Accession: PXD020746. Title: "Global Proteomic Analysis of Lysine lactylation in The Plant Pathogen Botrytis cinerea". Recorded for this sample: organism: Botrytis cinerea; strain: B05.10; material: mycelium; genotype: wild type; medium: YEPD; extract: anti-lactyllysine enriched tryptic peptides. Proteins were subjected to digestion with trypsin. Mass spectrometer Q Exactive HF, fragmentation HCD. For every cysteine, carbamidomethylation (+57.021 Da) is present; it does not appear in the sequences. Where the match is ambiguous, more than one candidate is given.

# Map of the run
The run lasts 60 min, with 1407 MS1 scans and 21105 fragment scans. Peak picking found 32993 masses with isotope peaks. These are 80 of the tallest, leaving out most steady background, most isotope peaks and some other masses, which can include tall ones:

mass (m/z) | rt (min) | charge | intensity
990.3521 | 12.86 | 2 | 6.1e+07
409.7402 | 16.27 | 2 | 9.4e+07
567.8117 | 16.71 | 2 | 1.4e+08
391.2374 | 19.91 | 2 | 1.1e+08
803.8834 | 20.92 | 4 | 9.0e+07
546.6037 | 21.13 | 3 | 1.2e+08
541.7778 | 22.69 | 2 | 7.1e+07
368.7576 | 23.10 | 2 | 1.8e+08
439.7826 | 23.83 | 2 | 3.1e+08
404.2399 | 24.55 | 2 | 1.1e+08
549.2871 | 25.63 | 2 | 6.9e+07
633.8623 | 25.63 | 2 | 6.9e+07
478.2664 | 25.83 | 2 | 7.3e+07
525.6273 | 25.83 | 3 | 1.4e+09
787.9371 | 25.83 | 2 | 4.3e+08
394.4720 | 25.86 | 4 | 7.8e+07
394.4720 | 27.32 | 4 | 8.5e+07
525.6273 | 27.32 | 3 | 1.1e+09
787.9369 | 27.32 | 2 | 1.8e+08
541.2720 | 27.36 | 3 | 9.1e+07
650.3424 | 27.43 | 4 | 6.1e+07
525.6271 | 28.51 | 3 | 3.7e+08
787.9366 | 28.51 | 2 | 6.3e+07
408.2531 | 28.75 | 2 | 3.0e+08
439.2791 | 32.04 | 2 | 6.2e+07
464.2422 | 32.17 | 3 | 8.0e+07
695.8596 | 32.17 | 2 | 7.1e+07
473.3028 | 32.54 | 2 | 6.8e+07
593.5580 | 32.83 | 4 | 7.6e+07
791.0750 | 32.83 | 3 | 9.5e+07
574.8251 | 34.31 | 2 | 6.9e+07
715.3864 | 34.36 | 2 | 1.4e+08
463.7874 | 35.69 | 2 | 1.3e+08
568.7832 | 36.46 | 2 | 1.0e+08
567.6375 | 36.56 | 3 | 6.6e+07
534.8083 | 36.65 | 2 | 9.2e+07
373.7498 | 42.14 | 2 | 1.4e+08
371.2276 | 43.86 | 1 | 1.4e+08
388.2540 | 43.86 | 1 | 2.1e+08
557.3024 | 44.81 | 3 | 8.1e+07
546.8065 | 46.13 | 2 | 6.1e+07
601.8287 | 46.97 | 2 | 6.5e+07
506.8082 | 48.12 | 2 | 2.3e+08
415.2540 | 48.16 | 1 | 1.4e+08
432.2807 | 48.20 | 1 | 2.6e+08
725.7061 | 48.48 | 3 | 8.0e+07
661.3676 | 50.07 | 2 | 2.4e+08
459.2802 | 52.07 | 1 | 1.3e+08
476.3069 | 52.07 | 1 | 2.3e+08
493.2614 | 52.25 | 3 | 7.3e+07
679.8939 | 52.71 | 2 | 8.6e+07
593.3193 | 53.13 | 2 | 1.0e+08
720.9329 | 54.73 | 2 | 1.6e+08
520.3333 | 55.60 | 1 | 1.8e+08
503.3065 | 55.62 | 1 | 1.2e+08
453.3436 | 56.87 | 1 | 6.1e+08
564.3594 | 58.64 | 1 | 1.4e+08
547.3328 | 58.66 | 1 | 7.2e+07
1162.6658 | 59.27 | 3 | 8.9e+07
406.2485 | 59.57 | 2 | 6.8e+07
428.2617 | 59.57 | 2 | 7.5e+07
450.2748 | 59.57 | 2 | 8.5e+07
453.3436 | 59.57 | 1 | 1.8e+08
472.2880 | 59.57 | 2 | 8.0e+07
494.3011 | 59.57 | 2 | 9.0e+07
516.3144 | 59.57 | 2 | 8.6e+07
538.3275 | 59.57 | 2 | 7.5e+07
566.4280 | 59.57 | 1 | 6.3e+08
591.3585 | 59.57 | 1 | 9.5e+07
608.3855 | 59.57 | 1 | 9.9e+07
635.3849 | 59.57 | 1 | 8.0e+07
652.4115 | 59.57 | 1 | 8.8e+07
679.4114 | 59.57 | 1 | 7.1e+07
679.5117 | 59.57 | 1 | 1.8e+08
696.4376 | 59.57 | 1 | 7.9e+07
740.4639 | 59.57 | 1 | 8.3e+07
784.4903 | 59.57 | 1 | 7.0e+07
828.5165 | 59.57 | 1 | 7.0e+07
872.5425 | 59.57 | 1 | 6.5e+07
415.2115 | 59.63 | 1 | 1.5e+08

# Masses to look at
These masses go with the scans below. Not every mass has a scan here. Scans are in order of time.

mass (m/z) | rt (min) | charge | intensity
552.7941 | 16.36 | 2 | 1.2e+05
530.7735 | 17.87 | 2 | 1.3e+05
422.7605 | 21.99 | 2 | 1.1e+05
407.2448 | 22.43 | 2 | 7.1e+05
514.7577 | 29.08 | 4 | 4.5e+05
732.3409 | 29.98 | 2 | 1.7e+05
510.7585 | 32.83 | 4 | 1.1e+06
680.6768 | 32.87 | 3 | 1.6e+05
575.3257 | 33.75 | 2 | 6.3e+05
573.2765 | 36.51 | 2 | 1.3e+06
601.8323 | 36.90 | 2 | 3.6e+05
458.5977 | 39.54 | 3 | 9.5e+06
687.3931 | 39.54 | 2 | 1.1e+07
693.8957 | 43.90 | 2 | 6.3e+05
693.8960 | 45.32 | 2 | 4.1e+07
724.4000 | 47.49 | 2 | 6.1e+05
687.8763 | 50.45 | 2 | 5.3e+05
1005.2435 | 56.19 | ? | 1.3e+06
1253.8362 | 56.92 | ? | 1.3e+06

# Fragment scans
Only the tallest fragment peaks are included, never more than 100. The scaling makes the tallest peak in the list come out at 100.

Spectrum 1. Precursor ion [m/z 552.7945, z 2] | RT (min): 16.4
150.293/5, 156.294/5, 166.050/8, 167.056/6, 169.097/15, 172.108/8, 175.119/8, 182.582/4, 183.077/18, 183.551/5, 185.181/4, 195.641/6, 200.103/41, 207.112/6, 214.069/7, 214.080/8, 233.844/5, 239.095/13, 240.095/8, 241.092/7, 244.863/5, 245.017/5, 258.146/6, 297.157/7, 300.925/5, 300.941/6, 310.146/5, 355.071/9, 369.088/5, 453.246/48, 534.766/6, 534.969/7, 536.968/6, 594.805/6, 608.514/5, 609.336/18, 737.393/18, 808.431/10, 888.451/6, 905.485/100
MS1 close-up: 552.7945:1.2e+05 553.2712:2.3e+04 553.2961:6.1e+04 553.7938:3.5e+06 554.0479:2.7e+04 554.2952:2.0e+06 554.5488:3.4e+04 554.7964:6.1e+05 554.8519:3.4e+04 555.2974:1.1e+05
Putative IDs:
1) AQPAQGYK[+86.0368]R 85%
Peak identities: 175.119 y1 +R | 609.336 y4 +GYK[+86.0368] | 737.393 y5 +Q | 808.431 y6 +A | 905.485 y7 +P | 453.246 y7++ | 200.103 b2 +AQ | 297.157 b3 +P | 888.451 y7-NH3 | 183.077 b2-NH3 | 172.108 a2 | 169.097 int PA

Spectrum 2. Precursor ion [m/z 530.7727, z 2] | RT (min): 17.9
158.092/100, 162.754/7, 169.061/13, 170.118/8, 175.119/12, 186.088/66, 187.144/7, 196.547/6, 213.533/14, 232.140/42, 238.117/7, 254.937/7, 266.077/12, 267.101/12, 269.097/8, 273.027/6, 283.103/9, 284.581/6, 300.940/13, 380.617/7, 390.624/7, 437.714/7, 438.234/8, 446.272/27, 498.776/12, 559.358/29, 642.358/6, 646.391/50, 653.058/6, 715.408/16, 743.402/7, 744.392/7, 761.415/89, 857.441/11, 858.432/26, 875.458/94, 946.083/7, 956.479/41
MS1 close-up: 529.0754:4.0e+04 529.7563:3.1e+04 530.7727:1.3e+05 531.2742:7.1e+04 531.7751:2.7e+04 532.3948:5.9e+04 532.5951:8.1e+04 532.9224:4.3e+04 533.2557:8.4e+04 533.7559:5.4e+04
Putative IDs:
1) NANDSLK[+86.0368]GR 90%
Peak identities: 175.119 y1 +R | 232.140 y2 +G | 446.272 y3 +K[+86.0368] | 559.358 y4 +L | 646.391 y5 +S | 761.415 y6 +D | 875.458 y7 +N | 438.234 y7++ | 186.088 b2 +NA | 743.402 y6-H2O | 744.392 y6-NH3 | 857.441 y7-H2O | 858.432 y7-NH3 | 169.061 b2-NH3 | 283.103 b3-NH3 | 158.092 a2

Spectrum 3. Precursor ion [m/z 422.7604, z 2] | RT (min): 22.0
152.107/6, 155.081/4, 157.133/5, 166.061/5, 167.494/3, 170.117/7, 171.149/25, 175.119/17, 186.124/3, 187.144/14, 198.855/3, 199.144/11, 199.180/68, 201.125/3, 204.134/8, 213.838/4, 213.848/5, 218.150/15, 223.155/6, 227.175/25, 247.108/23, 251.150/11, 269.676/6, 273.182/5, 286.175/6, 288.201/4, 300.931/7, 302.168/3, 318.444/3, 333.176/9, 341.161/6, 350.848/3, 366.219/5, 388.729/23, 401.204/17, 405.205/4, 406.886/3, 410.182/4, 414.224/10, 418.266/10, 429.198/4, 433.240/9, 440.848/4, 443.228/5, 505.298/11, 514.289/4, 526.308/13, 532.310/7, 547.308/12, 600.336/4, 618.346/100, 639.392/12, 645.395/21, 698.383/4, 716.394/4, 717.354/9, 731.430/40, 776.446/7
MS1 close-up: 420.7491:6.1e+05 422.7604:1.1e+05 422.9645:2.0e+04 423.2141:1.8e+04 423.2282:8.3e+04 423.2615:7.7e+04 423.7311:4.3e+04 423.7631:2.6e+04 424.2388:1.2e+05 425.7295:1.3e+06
Putative IDs:
1) LLAK[+86.0368]DAK 60%
2) LLAEAVTK 30%
Peak identities (first sequence): 218.150 y2 +AK | 333.176 y3 +D | 547.308 y4 +K[+86.0368] | 618.346 y5 +A | 731.430 y6 +L | 366.219 y6++ | 227.175 b2 +LL | 201.125 y2-NH3 | 600.336 y5-H2O | 199.180 a2 | 286.175 int AK[+86.0368] | 401.204 int AK[+86.0368]D | 514.289 int LAK[+86.0368]D

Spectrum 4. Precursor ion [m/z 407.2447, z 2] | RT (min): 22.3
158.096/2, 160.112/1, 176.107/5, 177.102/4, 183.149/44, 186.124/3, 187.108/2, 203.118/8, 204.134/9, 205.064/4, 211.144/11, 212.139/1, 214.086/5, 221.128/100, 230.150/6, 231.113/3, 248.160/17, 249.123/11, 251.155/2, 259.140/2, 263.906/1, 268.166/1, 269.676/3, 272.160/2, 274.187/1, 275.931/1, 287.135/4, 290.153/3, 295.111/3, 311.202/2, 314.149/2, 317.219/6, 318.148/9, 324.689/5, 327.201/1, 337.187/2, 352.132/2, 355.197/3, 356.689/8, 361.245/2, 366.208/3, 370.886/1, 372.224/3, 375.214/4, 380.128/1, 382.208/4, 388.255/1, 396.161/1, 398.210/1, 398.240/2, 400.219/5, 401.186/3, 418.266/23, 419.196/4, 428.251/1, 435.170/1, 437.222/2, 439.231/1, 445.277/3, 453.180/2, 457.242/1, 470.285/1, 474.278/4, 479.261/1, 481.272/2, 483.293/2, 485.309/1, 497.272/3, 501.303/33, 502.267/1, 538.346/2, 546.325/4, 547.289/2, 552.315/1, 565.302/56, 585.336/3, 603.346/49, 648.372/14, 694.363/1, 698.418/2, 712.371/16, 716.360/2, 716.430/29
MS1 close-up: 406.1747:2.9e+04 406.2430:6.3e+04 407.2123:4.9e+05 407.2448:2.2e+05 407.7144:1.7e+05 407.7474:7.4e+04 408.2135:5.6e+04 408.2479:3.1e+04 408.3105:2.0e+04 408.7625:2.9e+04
Putative IDs:
1) PLGTGALGK 99%
Peak identities: 204.134 y2 +GK | 317.219 y3 +L | 388.255 y4 +A | 445.277 y5 +G | 546.325 y6 +T | 603.346 y7 +G | 716.430 y8 +L | 211.144 b2 +PL | 268.166 b3 +G | 497.272 b6 +TGA | 186.124 y2-H2O | 187.108 y2-NH3 | 428.251 y5-NH3 | 585.336 y7-H2O | 698.418 y8-H2O | 479.261 b6-H2O | 183.149 a2 | 398.240 p-H2O++ | 272.160 int LGT | 287.135 int GTGA

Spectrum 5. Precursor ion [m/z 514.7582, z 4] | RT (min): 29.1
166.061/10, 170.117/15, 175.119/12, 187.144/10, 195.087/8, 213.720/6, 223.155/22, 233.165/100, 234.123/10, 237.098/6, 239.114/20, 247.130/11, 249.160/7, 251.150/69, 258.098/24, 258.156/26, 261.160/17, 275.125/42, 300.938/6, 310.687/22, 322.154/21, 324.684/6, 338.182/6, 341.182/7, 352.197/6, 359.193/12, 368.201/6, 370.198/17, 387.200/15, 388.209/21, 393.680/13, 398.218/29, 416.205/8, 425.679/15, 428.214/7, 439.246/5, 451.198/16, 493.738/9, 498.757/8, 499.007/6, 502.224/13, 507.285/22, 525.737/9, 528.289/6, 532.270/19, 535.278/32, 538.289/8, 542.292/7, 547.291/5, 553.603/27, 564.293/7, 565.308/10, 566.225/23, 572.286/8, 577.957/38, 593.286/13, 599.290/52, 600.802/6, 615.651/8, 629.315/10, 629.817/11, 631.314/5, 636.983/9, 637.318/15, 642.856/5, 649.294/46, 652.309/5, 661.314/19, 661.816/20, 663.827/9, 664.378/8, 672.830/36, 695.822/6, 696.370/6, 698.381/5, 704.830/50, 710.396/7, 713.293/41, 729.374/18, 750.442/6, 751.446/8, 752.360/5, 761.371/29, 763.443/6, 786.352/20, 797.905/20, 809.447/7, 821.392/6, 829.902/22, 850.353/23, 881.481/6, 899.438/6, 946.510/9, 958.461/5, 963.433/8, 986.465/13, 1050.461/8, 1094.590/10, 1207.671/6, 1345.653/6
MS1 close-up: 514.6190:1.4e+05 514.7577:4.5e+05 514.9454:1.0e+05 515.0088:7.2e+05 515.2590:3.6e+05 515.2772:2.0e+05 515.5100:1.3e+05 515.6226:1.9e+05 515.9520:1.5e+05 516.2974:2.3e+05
Putative IDs:
1) FLHHISGK[+86.0368]SLHFDEM[+15.9949]R 90%
Peak identities: 175.119 y1 +R | 322.154 y2 +M[+15.9949] | 451.198 y3 +E | 566.225 y4 +D | 713.293 y5 +F | 850.353 y6 +H | 425.679 y6++ | 963.433 y7 +L | 1050.461 y8 +S | 525.737 y8++ | 661.314 y10++ +GK[+86.0368] | 704.830 y11++ +S | 761.371 y12++ +I | 829.902 y13++ +H | 553.603 y13+++ | 599.290 y14+++ +H | 636.983 y15+++ +L | 261.160 b2 +FL | 398.218 b3 +H | 535.278 b4 +H | 324.684 b5++ +I | 368.201 b6++ +S | 547.291 b9++ +GK[+86.0368]S | 258.156 y2-CH4SO | 387.200 y3-CH4SO | 502.224 y4-CH4SO | 649.294 y5-CH4SO | 786.352 y6-CH4SO | 393.680 y6-CH4SO++ | 899.438 y7-CH4SO | 986.465 y8-CH4SO | 493.738 y8-CH4SO++ | 629.315 y10-CH4SO++ | 652.309 y10-H2O++ | 672.830 y11-CH4SO++ | 695.822 y11-H2O++ | 729.374 y12-CH4SO++ | 752.360 y12-H2O++ | 797.905 y13-CH4SO++ | 821.392 y13-NH3++ | 359.193 b6-H2O++ | 538.289 b9-H2O++ | 233.165 a2 | 507.285 a4 | 498.757 p-CH4SO++++ | 223.155 int LH-CO | 247.130 int HH-CO | 251.150 int LH | 275.125 int HH | 338.182 int HIS | 388.209 int LHH | 499.007 p-CH4SO++++ M+1 | 629.817 y10-CH4SO++ M+1 | 637.318 y15+++ M+1 | 661.816 y10++ M+1

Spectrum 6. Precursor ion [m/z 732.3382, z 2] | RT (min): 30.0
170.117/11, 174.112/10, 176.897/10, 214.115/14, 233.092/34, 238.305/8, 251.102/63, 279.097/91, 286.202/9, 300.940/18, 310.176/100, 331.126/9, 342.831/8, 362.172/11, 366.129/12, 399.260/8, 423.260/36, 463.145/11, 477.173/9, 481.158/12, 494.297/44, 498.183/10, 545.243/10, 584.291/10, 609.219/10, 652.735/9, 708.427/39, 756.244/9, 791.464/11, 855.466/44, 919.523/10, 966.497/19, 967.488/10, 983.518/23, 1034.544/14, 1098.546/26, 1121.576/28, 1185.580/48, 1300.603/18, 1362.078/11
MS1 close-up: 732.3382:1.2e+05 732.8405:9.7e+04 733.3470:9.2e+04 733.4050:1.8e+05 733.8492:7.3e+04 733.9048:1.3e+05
Putative IDs:
1) YDSDQM[+15.9949]K[+86.0368]ALYK 90%
Peak identities: 310.176 y2 +YK | 423.260 y3 +L | 494.297 y4 +A | 708.427 y5 +K[+86.0368] | 855.466 y6 +M[+15.9949] | 983.518 y7 +Q | 1098.546 y8 +D | 1185.580 y9 +S | 1300.603 y10 +D | 279.097 b2 +YD | 366.129 b3 +S | 481.158 b4 +D | 609.219 b5 +Q | 756.244 b6 +M[+15.9949] | 791.464 y6-CH4SO | 919.523 y7-CH4SO | 966.497 y7-NH3 | 1034.544 y8-CH4SO | 1121.576 y9-CH4SO | 584.291 y9-H2O++ | 463.145 b4-H2O | 251.102 a2 | 331.126 int SDQ | 362.172 int M[+15.9949]K[+86.0368] | 399.260 int K[+86.0368]AL

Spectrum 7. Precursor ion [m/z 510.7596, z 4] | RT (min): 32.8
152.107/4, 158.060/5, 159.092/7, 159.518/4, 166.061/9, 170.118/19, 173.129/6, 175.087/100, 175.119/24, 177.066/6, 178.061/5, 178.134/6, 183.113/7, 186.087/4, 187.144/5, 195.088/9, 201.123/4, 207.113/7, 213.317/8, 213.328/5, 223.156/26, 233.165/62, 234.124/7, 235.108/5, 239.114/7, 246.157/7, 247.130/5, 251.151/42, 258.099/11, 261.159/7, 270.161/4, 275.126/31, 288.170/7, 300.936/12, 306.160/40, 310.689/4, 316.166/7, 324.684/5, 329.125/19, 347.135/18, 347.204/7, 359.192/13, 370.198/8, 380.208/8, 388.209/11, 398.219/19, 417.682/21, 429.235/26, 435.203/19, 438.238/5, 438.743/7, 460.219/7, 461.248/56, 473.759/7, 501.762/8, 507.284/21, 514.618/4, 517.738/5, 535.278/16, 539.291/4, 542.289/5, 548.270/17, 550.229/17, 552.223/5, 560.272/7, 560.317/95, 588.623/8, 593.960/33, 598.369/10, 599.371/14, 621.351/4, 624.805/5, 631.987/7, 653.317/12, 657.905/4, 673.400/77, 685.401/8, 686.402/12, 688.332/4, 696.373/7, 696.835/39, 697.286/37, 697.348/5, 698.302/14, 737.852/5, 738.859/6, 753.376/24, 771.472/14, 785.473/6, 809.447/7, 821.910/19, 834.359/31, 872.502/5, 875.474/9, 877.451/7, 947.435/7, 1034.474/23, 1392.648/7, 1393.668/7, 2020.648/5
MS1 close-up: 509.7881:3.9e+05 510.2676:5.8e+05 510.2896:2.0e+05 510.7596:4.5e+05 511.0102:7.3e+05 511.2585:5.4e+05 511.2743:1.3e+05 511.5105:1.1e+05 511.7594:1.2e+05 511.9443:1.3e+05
Compared with scan 5, the neutral mass is about 15.99 Da lighter. Recurring here: scan 5's b2, b3, b4, b5++ and y1. Moved by the same mass, divided by the ion's charge: that scan's y2 to 306.160, y3 to 435.203, y4 to 550.229, y6 to 834.359, y6++ to 417.682.
Putative IDs:
1) FLHHISGK[+86.0368]SLHFDEMR 90%
Peak identities: 175.119 y1 +R | 306.160 y2 +M | 435.203 y3 +E | 550.229 y4 +D | 834.359 y6 +HF | 417.682 y6++ | 947.435 y7 +L | 1034.474 y8 +S | 517.738 y8++ | 624.805 y9++ +K[+86.0368] | 653.317 y10++ +G | 1392.648 y11 +S | 696.835 y11++ | 753.376 y12++ +I | 821.910 y13++ +H | 548.270 y13+++ | 593.960 y14+++ +H | 261.159 b2 +FL | 398.219 b3 +H | 535.278 b4 +H | 324.684 b5++ +I | 380.208 b3-H2O | 359.192 b6-H2O++ | 233.165 a2 | 507.284 a4 | 388.209 int LHH

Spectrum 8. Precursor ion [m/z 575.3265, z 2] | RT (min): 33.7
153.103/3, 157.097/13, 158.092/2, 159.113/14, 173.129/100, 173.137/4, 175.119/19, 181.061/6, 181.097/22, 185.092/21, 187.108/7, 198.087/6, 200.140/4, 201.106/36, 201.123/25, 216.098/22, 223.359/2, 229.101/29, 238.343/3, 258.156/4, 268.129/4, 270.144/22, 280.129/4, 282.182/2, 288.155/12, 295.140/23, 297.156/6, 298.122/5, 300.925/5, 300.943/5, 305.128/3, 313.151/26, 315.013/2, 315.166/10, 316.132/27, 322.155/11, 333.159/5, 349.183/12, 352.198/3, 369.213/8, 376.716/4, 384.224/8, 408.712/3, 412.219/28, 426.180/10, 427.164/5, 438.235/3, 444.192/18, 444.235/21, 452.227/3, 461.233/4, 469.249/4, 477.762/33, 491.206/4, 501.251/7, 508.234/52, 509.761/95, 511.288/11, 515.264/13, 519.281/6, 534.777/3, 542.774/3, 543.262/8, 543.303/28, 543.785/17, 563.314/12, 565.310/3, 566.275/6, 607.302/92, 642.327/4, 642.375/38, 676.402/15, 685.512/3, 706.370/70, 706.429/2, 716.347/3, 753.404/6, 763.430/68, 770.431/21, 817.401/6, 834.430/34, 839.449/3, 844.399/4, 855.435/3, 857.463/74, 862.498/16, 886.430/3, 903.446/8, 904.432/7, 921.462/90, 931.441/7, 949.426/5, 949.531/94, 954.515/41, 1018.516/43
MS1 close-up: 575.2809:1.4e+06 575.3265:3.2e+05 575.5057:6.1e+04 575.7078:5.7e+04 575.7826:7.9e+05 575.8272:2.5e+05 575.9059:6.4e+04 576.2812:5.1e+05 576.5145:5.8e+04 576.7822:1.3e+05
Putative IDs:
1) SISVSLK[+86.0368]SSR 90%
Peak identities: 175.119 y1 +R | 349.183 y3 +SS | 563.314 y4 +K[+86.0368] | 676.402 y5 +L | 763.430 y6 +S | 862.498 y7 +V | 949.531 y8 +S | 201.123 b2 +SI | 288.155 b3 +S | 158.092 y1-NH3 | 270.144 b3-H2O | 369.213 b4-H2O | 173.129 a2

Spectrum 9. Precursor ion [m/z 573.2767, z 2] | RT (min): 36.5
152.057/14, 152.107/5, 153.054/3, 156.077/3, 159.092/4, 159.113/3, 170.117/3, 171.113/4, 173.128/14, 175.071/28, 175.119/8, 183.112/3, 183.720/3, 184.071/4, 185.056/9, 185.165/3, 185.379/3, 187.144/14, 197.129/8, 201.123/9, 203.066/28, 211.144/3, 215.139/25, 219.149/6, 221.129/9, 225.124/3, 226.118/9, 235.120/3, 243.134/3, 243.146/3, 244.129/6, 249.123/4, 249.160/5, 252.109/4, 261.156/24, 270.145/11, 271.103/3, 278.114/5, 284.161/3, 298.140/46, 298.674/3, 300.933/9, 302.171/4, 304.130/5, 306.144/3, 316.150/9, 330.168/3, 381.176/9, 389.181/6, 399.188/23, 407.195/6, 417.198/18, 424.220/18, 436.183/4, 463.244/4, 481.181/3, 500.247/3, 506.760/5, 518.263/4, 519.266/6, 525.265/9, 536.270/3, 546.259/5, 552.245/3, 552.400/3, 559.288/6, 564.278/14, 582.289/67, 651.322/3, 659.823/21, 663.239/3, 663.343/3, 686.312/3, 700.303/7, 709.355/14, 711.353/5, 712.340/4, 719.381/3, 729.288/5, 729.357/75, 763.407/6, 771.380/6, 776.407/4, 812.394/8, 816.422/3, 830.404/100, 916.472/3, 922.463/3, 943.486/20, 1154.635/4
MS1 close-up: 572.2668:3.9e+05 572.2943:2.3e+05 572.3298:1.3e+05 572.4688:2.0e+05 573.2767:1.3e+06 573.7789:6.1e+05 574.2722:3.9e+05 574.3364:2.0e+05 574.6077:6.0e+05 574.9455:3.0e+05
Putative IDs:
1) DSLTFGTYNK 99%
Peak identities: 261.156 y2 +NK | 424.220 y3 +Y | 525.265 y4 +T | 582.289 y5 +G | 729.357 y6 +F | 830.404 y7 +T | 943.486 y8 +L | 203.066 b2 +DS | 316.150 b3 +L | 417.198 b4 +T | 243.146 y2-H2O | 244.129 y2-NH3 | 407.195 y3-NH3 | 711.353 y6-H2O | 812.394 y7-H2O | 463.244 y8-H2O++ | 506.760 y9-H2O++ | 185.056 b2-H2O | 298.140 b3-H2O | 399.188 b4-H2O | 546.259 b5-H2O | 175.071 a2 | 173.128 int SL-CO | 183.112 int SL-H2O | 187.144 int LT-CO | 197.129 int LT-H2O | 201.123 int SL | 215.139 int LT | 221.129 int TF-CO | 249.123 int TF | 278.114 int YN | 284.161 int SLT-H2O | 302.171 int SLT | 306.144 int TFG | 436.183 int GTYN

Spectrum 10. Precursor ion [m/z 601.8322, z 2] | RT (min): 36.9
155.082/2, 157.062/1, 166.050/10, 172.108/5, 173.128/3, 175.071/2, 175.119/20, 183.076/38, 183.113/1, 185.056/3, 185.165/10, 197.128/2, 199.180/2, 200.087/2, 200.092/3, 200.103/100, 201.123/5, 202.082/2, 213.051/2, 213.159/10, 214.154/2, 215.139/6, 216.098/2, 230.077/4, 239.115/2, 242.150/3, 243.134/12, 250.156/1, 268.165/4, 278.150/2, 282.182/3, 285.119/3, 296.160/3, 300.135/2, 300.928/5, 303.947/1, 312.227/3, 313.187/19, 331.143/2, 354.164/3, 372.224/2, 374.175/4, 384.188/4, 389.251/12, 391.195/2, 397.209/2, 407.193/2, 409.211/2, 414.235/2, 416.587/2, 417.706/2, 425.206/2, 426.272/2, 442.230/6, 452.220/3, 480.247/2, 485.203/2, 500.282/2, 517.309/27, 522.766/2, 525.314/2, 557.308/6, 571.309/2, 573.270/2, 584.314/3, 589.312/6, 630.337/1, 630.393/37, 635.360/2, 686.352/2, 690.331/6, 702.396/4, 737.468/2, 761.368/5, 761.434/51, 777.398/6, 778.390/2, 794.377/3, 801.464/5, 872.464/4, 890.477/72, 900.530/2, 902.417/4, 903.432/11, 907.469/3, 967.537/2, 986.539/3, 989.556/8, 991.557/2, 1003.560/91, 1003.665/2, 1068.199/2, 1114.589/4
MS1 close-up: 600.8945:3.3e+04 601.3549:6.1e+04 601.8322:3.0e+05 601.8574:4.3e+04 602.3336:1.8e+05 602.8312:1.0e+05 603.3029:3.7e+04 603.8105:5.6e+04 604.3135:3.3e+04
Putative IDs:
1) AQLEMLQK[+86.0368]R 90%
Peak identities: 175.119 y1 +R | 389.251 y2 +K[+86.0368] | 517.309 y3 +Q | 630.393 y4 +L | 761.434 y5 +M | 890.477 y6 +E | 1003.560 y7 +L | 200.103 b2 +AQ | 313.187 b3 +L | 442.230 b4 +E | 573.270 b5 +M | 686.352 b6 +L | 372.224 y2-NH3 | 500.282 y3-NH3 | 872.464 y6-H2O | 986.539 y7-NH3 | 1114.589 y8-NH3 | 557.308 y8-H2O++ | 183.076 b2-NH3 | 296.160 b3-NH3 | 425.206 b4-NH3 | 172.108 a2 | 414.235 a4 | 214.154 int QL-CO | 215.139 int LE-CO | 242.150 int QL | 243.134 int LE | 374.175 int LEM

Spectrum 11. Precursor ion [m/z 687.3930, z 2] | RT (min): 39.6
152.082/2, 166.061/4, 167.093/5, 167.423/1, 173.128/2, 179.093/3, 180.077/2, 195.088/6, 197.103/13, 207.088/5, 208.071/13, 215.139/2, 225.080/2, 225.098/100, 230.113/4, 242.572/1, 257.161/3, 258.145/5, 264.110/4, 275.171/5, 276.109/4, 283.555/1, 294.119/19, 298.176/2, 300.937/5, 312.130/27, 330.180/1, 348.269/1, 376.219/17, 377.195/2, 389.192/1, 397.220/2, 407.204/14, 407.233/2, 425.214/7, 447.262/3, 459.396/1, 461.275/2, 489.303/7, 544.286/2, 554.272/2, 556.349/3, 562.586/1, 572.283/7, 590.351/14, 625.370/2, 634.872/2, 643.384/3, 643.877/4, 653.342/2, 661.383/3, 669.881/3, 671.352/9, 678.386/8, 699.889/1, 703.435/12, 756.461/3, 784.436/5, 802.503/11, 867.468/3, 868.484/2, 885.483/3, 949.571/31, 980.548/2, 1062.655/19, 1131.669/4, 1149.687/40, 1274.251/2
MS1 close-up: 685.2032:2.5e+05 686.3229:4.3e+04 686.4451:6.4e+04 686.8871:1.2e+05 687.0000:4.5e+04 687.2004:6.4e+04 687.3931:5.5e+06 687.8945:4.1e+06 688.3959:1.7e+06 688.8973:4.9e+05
Putative IDs:
1) SHSIFVITITQK 99%
Peak identities: 275.171 y2 +QK | 376.219 y3 +T | 489.303 y4 +I | 590.351 y5 +T | 703.435 y6 +I | 802.503 y7 +V | 949.571 y8 +F | 1062.655 y9 +I | 1149.687 y10 +S | 643.877 y11++ +H | 225.098 b2 +SH | 312.130 b3 +S | 425.214 b4 +I | 572.283 b5 +F | 671.352 b6 +V | 784.436 b7 +I | 885.483 b8 +T | 257.161 y2-H2O | 258.145 y2-NH3 | 1131.669 y10-H2O | 634.872 y11-H2O++ | 207.088 b2-H2O | 294.119 b3-H2O | 407.204 b4-H2O | 554.272 b5-H2O | 653.342 b6-H2O | 867.468 b8-H2O | 980.548 b9-H2O | 197.103 a2 | 397.220 a4 | 544.286 a5 | 678.386 p-H2O++ | 215.139 int IT | 230.113 int TQ | 447.262 int SIFV | 461.275 int FVIT

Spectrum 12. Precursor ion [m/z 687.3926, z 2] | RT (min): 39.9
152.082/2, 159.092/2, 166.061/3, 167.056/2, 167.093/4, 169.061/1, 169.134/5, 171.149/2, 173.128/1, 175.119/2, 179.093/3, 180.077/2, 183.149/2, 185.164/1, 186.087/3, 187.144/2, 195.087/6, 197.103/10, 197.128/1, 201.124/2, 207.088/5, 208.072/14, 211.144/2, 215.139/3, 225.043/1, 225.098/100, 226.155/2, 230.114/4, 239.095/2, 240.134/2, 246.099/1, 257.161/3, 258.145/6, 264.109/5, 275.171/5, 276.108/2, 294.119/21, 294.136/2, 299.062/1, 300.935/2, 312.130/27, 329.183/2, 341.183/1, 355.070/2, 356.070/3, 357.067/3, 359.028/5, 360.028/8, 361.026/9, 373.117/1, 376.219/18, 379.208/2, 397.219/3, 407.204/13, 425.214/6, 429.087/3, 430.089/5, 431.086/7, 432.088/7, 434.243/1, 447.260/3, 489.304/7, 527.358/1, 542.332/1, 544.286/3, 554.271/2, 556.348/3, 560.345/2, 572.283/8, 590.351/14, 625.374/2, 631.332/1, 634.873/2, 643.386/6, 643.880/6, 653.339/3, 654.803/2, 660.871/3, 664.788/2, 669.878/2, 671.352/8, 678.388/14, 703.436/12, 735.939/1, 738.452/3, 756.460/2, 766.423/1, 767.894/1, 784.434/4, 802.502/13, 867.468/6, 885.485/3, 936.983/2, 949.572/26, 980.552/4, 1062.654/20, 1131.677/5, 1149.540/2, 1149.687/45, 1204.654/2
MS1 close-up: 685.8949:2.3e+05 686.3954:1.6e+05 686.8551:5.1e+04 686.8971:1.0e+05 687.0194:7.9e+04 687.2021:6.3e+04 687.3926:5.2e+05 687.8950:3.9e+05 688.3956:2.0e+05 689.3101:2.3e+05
Same precursor as scan 11 and at about the same time. The peaks in common include scan 11's y4, y5, y6, y7, y8, y9, y10 and y11++.
Putative IDs:
1) SHSIFVITITQK 99%
Peak identities: 275.171 y2 +QK | 376.219 y3 +T | 489.304 y4 +I | 590.351 y5 +T | 703.436 y6 +I | 802.502 y7 +V | 949.572 y8 +F | 1062.654 y9 +I | 1149.687 y10 +S | 643.880 y11++ +H | 225.098 b2 +SH | 312.130 b3 +S | 425.214 b4 +I | 572.283 b5 +F | 671.352 b6 +V | 784.434 b7 +I | 885.485 b8 +T | 257.161 y2-H2O | 258.145 y2-NH3 | 1131.677 y10-H2O | 634.873 y11-H2O++ | 207.088 b2-H2O | 294.119 b3-H2O | 407.204 b4-H2O | 554.271 b5-H2O | 653.339 b6-H2O | 766.423 b7-H2O | 867.468 b8-H2O | 434.243 b8-H2O++ | 980.552 b9-H2O | 197.103 a2 | 397.219 a4 | 544.286 a5 | 678.388 p-H2O++ | 173.128 int SI-CO | 187.144 int IT-CO | 197.128 int IT-H2O | 201.124 int SI | 215.139 int IT | 230.114 int TQ | 447.260 int SIFV

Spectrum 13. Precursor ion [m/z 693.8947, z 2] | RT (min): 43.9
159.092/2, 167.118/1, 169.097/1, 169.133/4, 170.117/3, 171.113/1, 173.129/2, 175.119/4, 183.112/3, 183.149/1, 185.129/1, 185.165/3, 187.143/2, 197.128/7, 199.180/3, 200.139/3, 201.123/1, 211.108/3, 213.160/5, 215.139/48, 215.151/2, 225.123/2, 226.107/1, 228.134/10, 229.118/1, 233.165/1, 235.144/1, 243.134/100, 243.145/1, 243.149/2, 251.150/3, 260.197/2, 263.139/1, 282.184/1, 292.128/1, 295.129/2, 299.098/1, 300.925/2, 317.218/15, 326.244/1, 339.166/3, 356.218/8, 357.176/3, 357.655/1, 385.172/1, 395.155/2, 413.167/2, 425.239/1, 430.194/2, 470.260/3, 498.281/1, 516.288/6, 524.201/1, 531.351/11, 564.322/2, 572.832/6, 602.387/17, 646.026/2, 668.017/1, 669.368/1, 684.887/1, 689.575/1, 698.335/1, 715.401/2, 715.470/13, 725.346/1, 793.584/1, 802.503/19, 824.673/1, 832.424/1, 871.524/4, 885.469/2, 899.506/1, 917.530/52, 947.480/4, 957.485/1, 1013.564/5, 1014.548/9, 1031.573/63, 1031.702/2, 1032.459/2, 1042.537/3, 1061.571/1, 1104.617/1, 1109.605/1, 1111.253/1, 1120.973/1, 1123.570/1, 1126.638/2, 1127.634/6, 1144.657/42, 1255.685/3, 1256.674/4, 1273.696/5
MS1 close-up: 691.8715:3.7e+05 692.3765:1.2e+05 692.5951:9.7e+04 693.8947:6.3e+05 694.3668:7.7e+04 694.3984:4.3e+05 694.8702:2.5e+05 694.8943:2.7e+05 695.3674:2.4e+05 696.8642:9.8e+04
Putative IDs:
1) IEINDSIAK[+86.0368]GLK 90%
Peak identities: 260.197 y2 +LK | 317.218 y3 +G | 531.351 y4 +K[+86.0368] | 602.387 y5 +A | 715.470 y6 +I | 802.503 y7 +S | 917.530 y8 +D | 1031.573 y9 +N | 516.288 y9++ | 1144.657 y10 +I | 572.832 y10++ | 1273.696 y11 +E | 243.134 b2 +IE | 356.218 b3 +I | 470.260 b4 +N | 1013.564 y9-H2O | 1014.548 y9-NH3 | 1126.638 y10-H2O | 1127.634 y10-NH3 | 564.322 y10-NH3++ | 1255.685 y11-H2O | 1256.674 y11-NH3 | 225.123 b2-H2O | 215.139 a2 | 684.887 p-H2O++ | 171.113 int GL | 173.129 int SI-CO | 183.112 int SI-H2O | 185.129 int IA | 200.139 int IN-CO | 201.123 int SI | 228.134 int IN | 339.166 int EIN-H2O | 357.176 int EIN | 430.194 int INDS

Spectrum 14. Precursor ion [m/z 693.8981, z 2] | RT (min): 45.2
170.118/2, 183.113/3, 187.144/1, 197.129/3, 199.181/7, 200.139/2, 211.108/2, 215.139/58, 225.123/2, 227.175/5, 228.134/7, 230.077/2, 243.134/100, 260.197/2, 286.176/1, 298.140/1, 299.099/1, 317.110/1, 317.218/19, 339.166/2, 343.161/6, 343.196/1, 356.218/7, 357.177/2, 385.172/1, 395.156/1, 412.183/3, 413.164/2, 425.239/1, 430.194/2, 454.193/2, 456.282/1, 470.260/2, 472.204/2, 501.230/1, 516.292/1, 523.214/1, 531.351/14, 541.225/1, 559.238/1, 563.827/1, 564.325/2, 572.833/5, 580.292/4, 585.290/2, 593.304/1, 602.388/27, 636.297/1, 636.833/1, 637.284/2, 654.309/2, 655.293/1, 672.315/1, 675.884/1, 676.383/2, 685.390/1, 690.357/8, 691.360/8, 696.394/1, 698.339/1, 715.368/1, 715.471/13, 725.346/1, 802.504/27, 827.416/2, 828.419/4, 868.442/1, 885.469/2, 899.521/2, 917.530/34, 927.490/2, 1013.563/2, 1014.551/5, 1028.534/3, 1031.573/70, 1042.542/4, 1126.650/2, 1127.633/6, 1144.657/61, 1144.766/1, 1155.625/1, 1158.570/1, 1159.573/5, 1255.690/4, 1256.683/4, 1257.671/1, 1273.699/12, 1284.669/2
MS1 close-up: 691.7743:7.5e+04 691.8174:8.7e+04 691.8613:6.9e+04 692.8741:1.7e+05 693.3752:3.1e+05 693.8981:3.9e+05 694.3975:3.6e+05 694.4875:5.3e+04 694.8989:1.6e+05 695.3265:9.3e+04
The same precursor as scan 13. Recurring here: scan 13's y6, y7, y8, y9, y9++, y10, y10++ and y11.
Putative IDs:
1) IEINDSIAK[+86.0368]GLK 90%
Peak identities: 260.197 y2 +LK | 317.218 y3 +G | 531.351 y4 +K[+86.0368] | 602.388 y5 +A | 715.471 y6 +I | 802.504 y7 +S | 917.530 y8 +D | 1031.573 y9 +N | 516.292 y9++ | 1144.657 y10 +I | 572.833 y10++ | 1273.699 y11 +E | 243.134 b2 +IE | 356.218 b3 +I | 470.260 b4 +N | 585.290 b5 +D | 672.315 b6 +S | 899.521 y8-H2O | 1013.563 y9-H2O | 1014.551 y9-NH3 | 1126.650 y10-H2O | 1127.633 y10-NH3 | 563.827 y10-H2O++ | 564.325 y10-NH3++ | 1255.690 y11-H2O | 1256.683 y11-NH3 | 225.123 b2-H2O | 654.309 b6-H2O | 655.293 b6-NH3 | 215.139 a2 | 200.139 int IN-CO | 228.134 int IN | 230.077 int ND | 286.176 int AK[+86.0368] | 299.099 int NDS-H2O | 317.110 int NDS | 339.166 int EIN-H2O | 343.161 int IND | 343.196 int AK[+86.0368]G | 357.177 int EIN | 430.194 int INDS | 456.282 int IAK[+86.0368]G | 472.204 int EIND

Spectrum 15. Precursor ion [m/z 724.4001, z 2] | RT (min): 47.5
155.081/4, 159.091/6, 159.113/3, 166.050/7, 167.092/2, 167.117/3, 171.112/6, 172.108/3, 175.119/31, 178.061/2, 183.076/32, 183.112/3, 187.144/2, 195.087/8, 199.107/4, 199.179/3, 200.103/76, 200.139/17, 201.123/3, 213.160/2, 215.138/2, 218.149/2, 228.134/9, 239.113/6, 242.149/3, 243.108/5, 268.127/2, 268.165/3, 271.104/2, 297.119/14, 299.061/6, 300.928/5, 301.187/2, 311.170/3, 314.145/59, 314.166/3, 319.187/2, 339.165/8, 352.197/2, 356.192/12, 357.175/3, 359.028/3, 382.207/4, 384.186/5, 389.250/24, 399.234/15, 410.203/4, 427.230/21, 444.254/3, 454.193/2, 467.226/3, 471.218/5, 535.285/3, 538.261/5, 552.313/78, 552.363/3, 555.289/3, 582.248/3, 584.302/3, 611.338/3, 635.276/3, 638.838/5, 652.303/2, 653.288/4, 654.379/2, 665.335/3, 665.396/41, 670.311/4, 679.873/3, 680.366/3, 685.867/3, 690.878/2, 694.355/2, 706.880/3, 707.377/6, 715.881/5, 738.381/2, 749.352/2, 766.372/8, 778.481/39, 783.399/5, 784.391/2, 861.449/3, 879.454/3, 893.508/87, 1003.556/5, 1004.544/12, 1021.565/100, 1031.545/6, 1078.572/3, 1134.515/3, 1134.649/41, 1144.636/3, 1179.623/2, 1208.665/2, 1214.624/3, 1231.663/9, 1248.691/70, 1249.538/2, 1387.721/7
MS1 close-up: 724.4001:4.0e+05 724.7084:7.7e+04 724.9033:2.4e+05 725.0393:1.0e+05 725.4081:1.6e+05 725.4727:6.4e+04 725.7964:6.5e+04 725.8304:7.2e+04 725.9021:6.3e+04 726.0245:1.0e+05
Putative IDs:
1) AQNLQDLIYK[+86.0368]R 90%
Peak identities: 175.119 y1 +R | 389.250 y2 +K[+86.0368] | 552.313 y3 +Y | 665.396 y4 +I | 778.481 y5 +L | 893.508 y6 +D | 1021.565 y7 +Q | 1134.649 y8 +L | 1248.691 y9 +N | 200.103 b2 +AQ | 314.145 b3 +N | 427.230 b4 +L | 555.289 b5 +Q | 670.311 b6 +D | 783.399 b7 +L | 535.285 y3-NH3 | 1003.556 y7-H2O | 1004.544 y7-NH3 | 1231.663 y9-NH3 | 679.873 y10-H2O++ | 680.366 y10-NH3++ | 183.076 b2-NH3 | 297.119 b3-NH3 | 410.203 b4-NH3 | 538.261 b5-NH3 | 652.303 b6-H2O | 653.288 b6-NH3 | 766.372 b7-NH3 | 879.454 b8-NH3 | 172.108 a2 | 399.234 a4 | 715.881 p-NH3++ | 200.139 int NL-CO | 228.134 int NL | 242.149 int LQ | 243.108 int QN | 356.192 int QNL | 357.175 int LQD | 471.218 int NLQD

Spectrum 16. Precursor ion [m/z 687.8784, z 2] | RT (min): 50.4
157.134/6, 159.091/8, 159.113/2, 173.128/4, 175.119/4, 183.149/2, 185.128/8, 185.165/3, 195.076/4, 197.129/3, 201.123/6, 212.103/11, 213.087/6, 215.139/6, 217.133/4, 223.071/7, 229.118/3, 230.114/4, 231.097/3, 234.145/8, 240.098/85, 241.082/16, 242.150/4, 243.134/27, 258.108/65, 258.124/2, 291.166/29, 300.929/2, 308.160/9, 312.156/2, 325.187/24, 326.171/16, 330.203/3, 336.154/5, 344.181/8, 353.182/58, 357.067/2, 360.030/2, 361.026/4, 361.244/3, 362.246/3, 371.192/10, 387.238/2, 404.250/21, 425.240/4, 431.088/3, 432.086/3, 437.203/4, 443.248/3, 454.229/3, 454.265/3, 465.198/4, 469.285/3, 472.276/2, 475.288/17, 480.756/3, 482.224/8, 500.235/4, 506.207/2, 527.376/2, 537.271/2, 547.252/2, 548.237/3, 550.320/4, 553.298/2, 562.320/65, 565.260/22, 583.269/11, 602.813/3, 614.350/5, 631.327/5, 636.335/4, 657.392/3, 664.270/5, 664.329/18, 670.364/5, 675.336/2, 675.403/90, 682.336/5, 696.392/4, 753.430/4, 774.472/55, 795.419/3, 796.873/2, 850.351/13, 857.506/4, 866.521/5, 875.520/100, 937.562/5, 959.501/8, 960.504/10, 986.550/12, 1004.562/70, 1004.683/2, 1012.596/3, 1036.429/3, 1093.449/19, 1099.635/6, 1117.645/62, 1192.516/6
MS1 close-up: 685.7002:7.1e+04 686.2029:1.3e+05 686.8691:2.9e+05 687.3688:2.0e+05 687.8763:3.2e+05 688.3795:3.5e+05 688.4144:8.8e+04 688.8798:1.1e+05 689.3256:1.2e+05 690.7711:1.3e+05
Putative IDs:
1) EQLETVISALGSK 99%
Peak identities: 234.145 y2 +SK | 291.166 y3 +G | 404.250 y4 +L | 475.288 y5 +A | 562.320 y6 +S | 675.403 y7 +I | 774.472 y8 +V | 875.520 y9 +T | 1004.562 y10 +E | 1117.645 y11 +L | 258.108 b2 +EQ | 371.192 b3 +L | 500.235 b4 +E | 657.392 y7-H2O | 857.506 y9-H2O | 986.550 y10-H2O | 1099.635 y11-H2O | 550.320 y11-H2O++ | 614.350 y12-H2O++ | 240.098 b2-H2O | 241.082 b2-NH3 | 353.182 b3-H2O | 482.224 b4-H2O | 583.269 b5-H2O | 682.336 b6-H2O | 795.419 b7-H2O | 230.114 a2 | 157.134 int AL-CO | 173.128 int TV-CO | 185.128 int AL | 201.123 int TV | 213.087 int ET-H2O | 215.139 int LE-CO | 231.097 int ET | 242.150 int QL | 243.134 int LE | 326.171 int LET-H2O | 344.181 int LET | 443.248 int LETV

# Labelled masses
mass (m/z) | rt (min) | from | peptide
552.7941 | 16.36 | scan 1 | AQPAQGYK[+86.0368]R
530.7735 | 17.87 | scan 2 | NANDSLK[+86.0368]GR
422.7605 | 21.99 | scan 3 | LLAK[+86.0368]DAK (uncertain)
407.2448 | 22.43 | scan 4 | PLGTGALGK
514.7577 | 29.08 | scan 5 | FLHHISGK[+86.0368]SLHFDEM[+15.9949]R
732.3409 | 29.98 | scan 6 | YDSDQM[+15.9949]K[+86.0368]ALYK
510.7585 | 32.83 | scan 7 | FLHHISGK[+86.0368]SLHFDEMR
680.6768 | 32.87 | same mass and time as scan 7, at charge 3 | FLHHISGK[+86.0368]SLHFDEMR
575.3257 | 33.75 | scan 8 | SISVSLK[+86.0368]SSR
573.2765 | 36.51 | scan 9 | DSLTFGTYNK
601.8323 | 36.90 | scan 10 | AQLEMLQK[+86.0368]R
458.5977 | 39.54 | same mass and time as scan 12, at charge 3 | SHSIFVITITQK
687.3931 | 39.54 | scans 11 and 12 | SHSIFVITITQK
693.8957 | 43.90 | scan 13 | IEINDSIAK[+86.0368]GLK
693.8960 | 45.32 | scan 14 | IEINDSIAK[+86.0368]GLK
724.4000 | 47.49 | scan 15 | AQNLQDLIYK[+86.0368]R
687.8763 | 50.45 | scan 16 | EQLETVISALGSK
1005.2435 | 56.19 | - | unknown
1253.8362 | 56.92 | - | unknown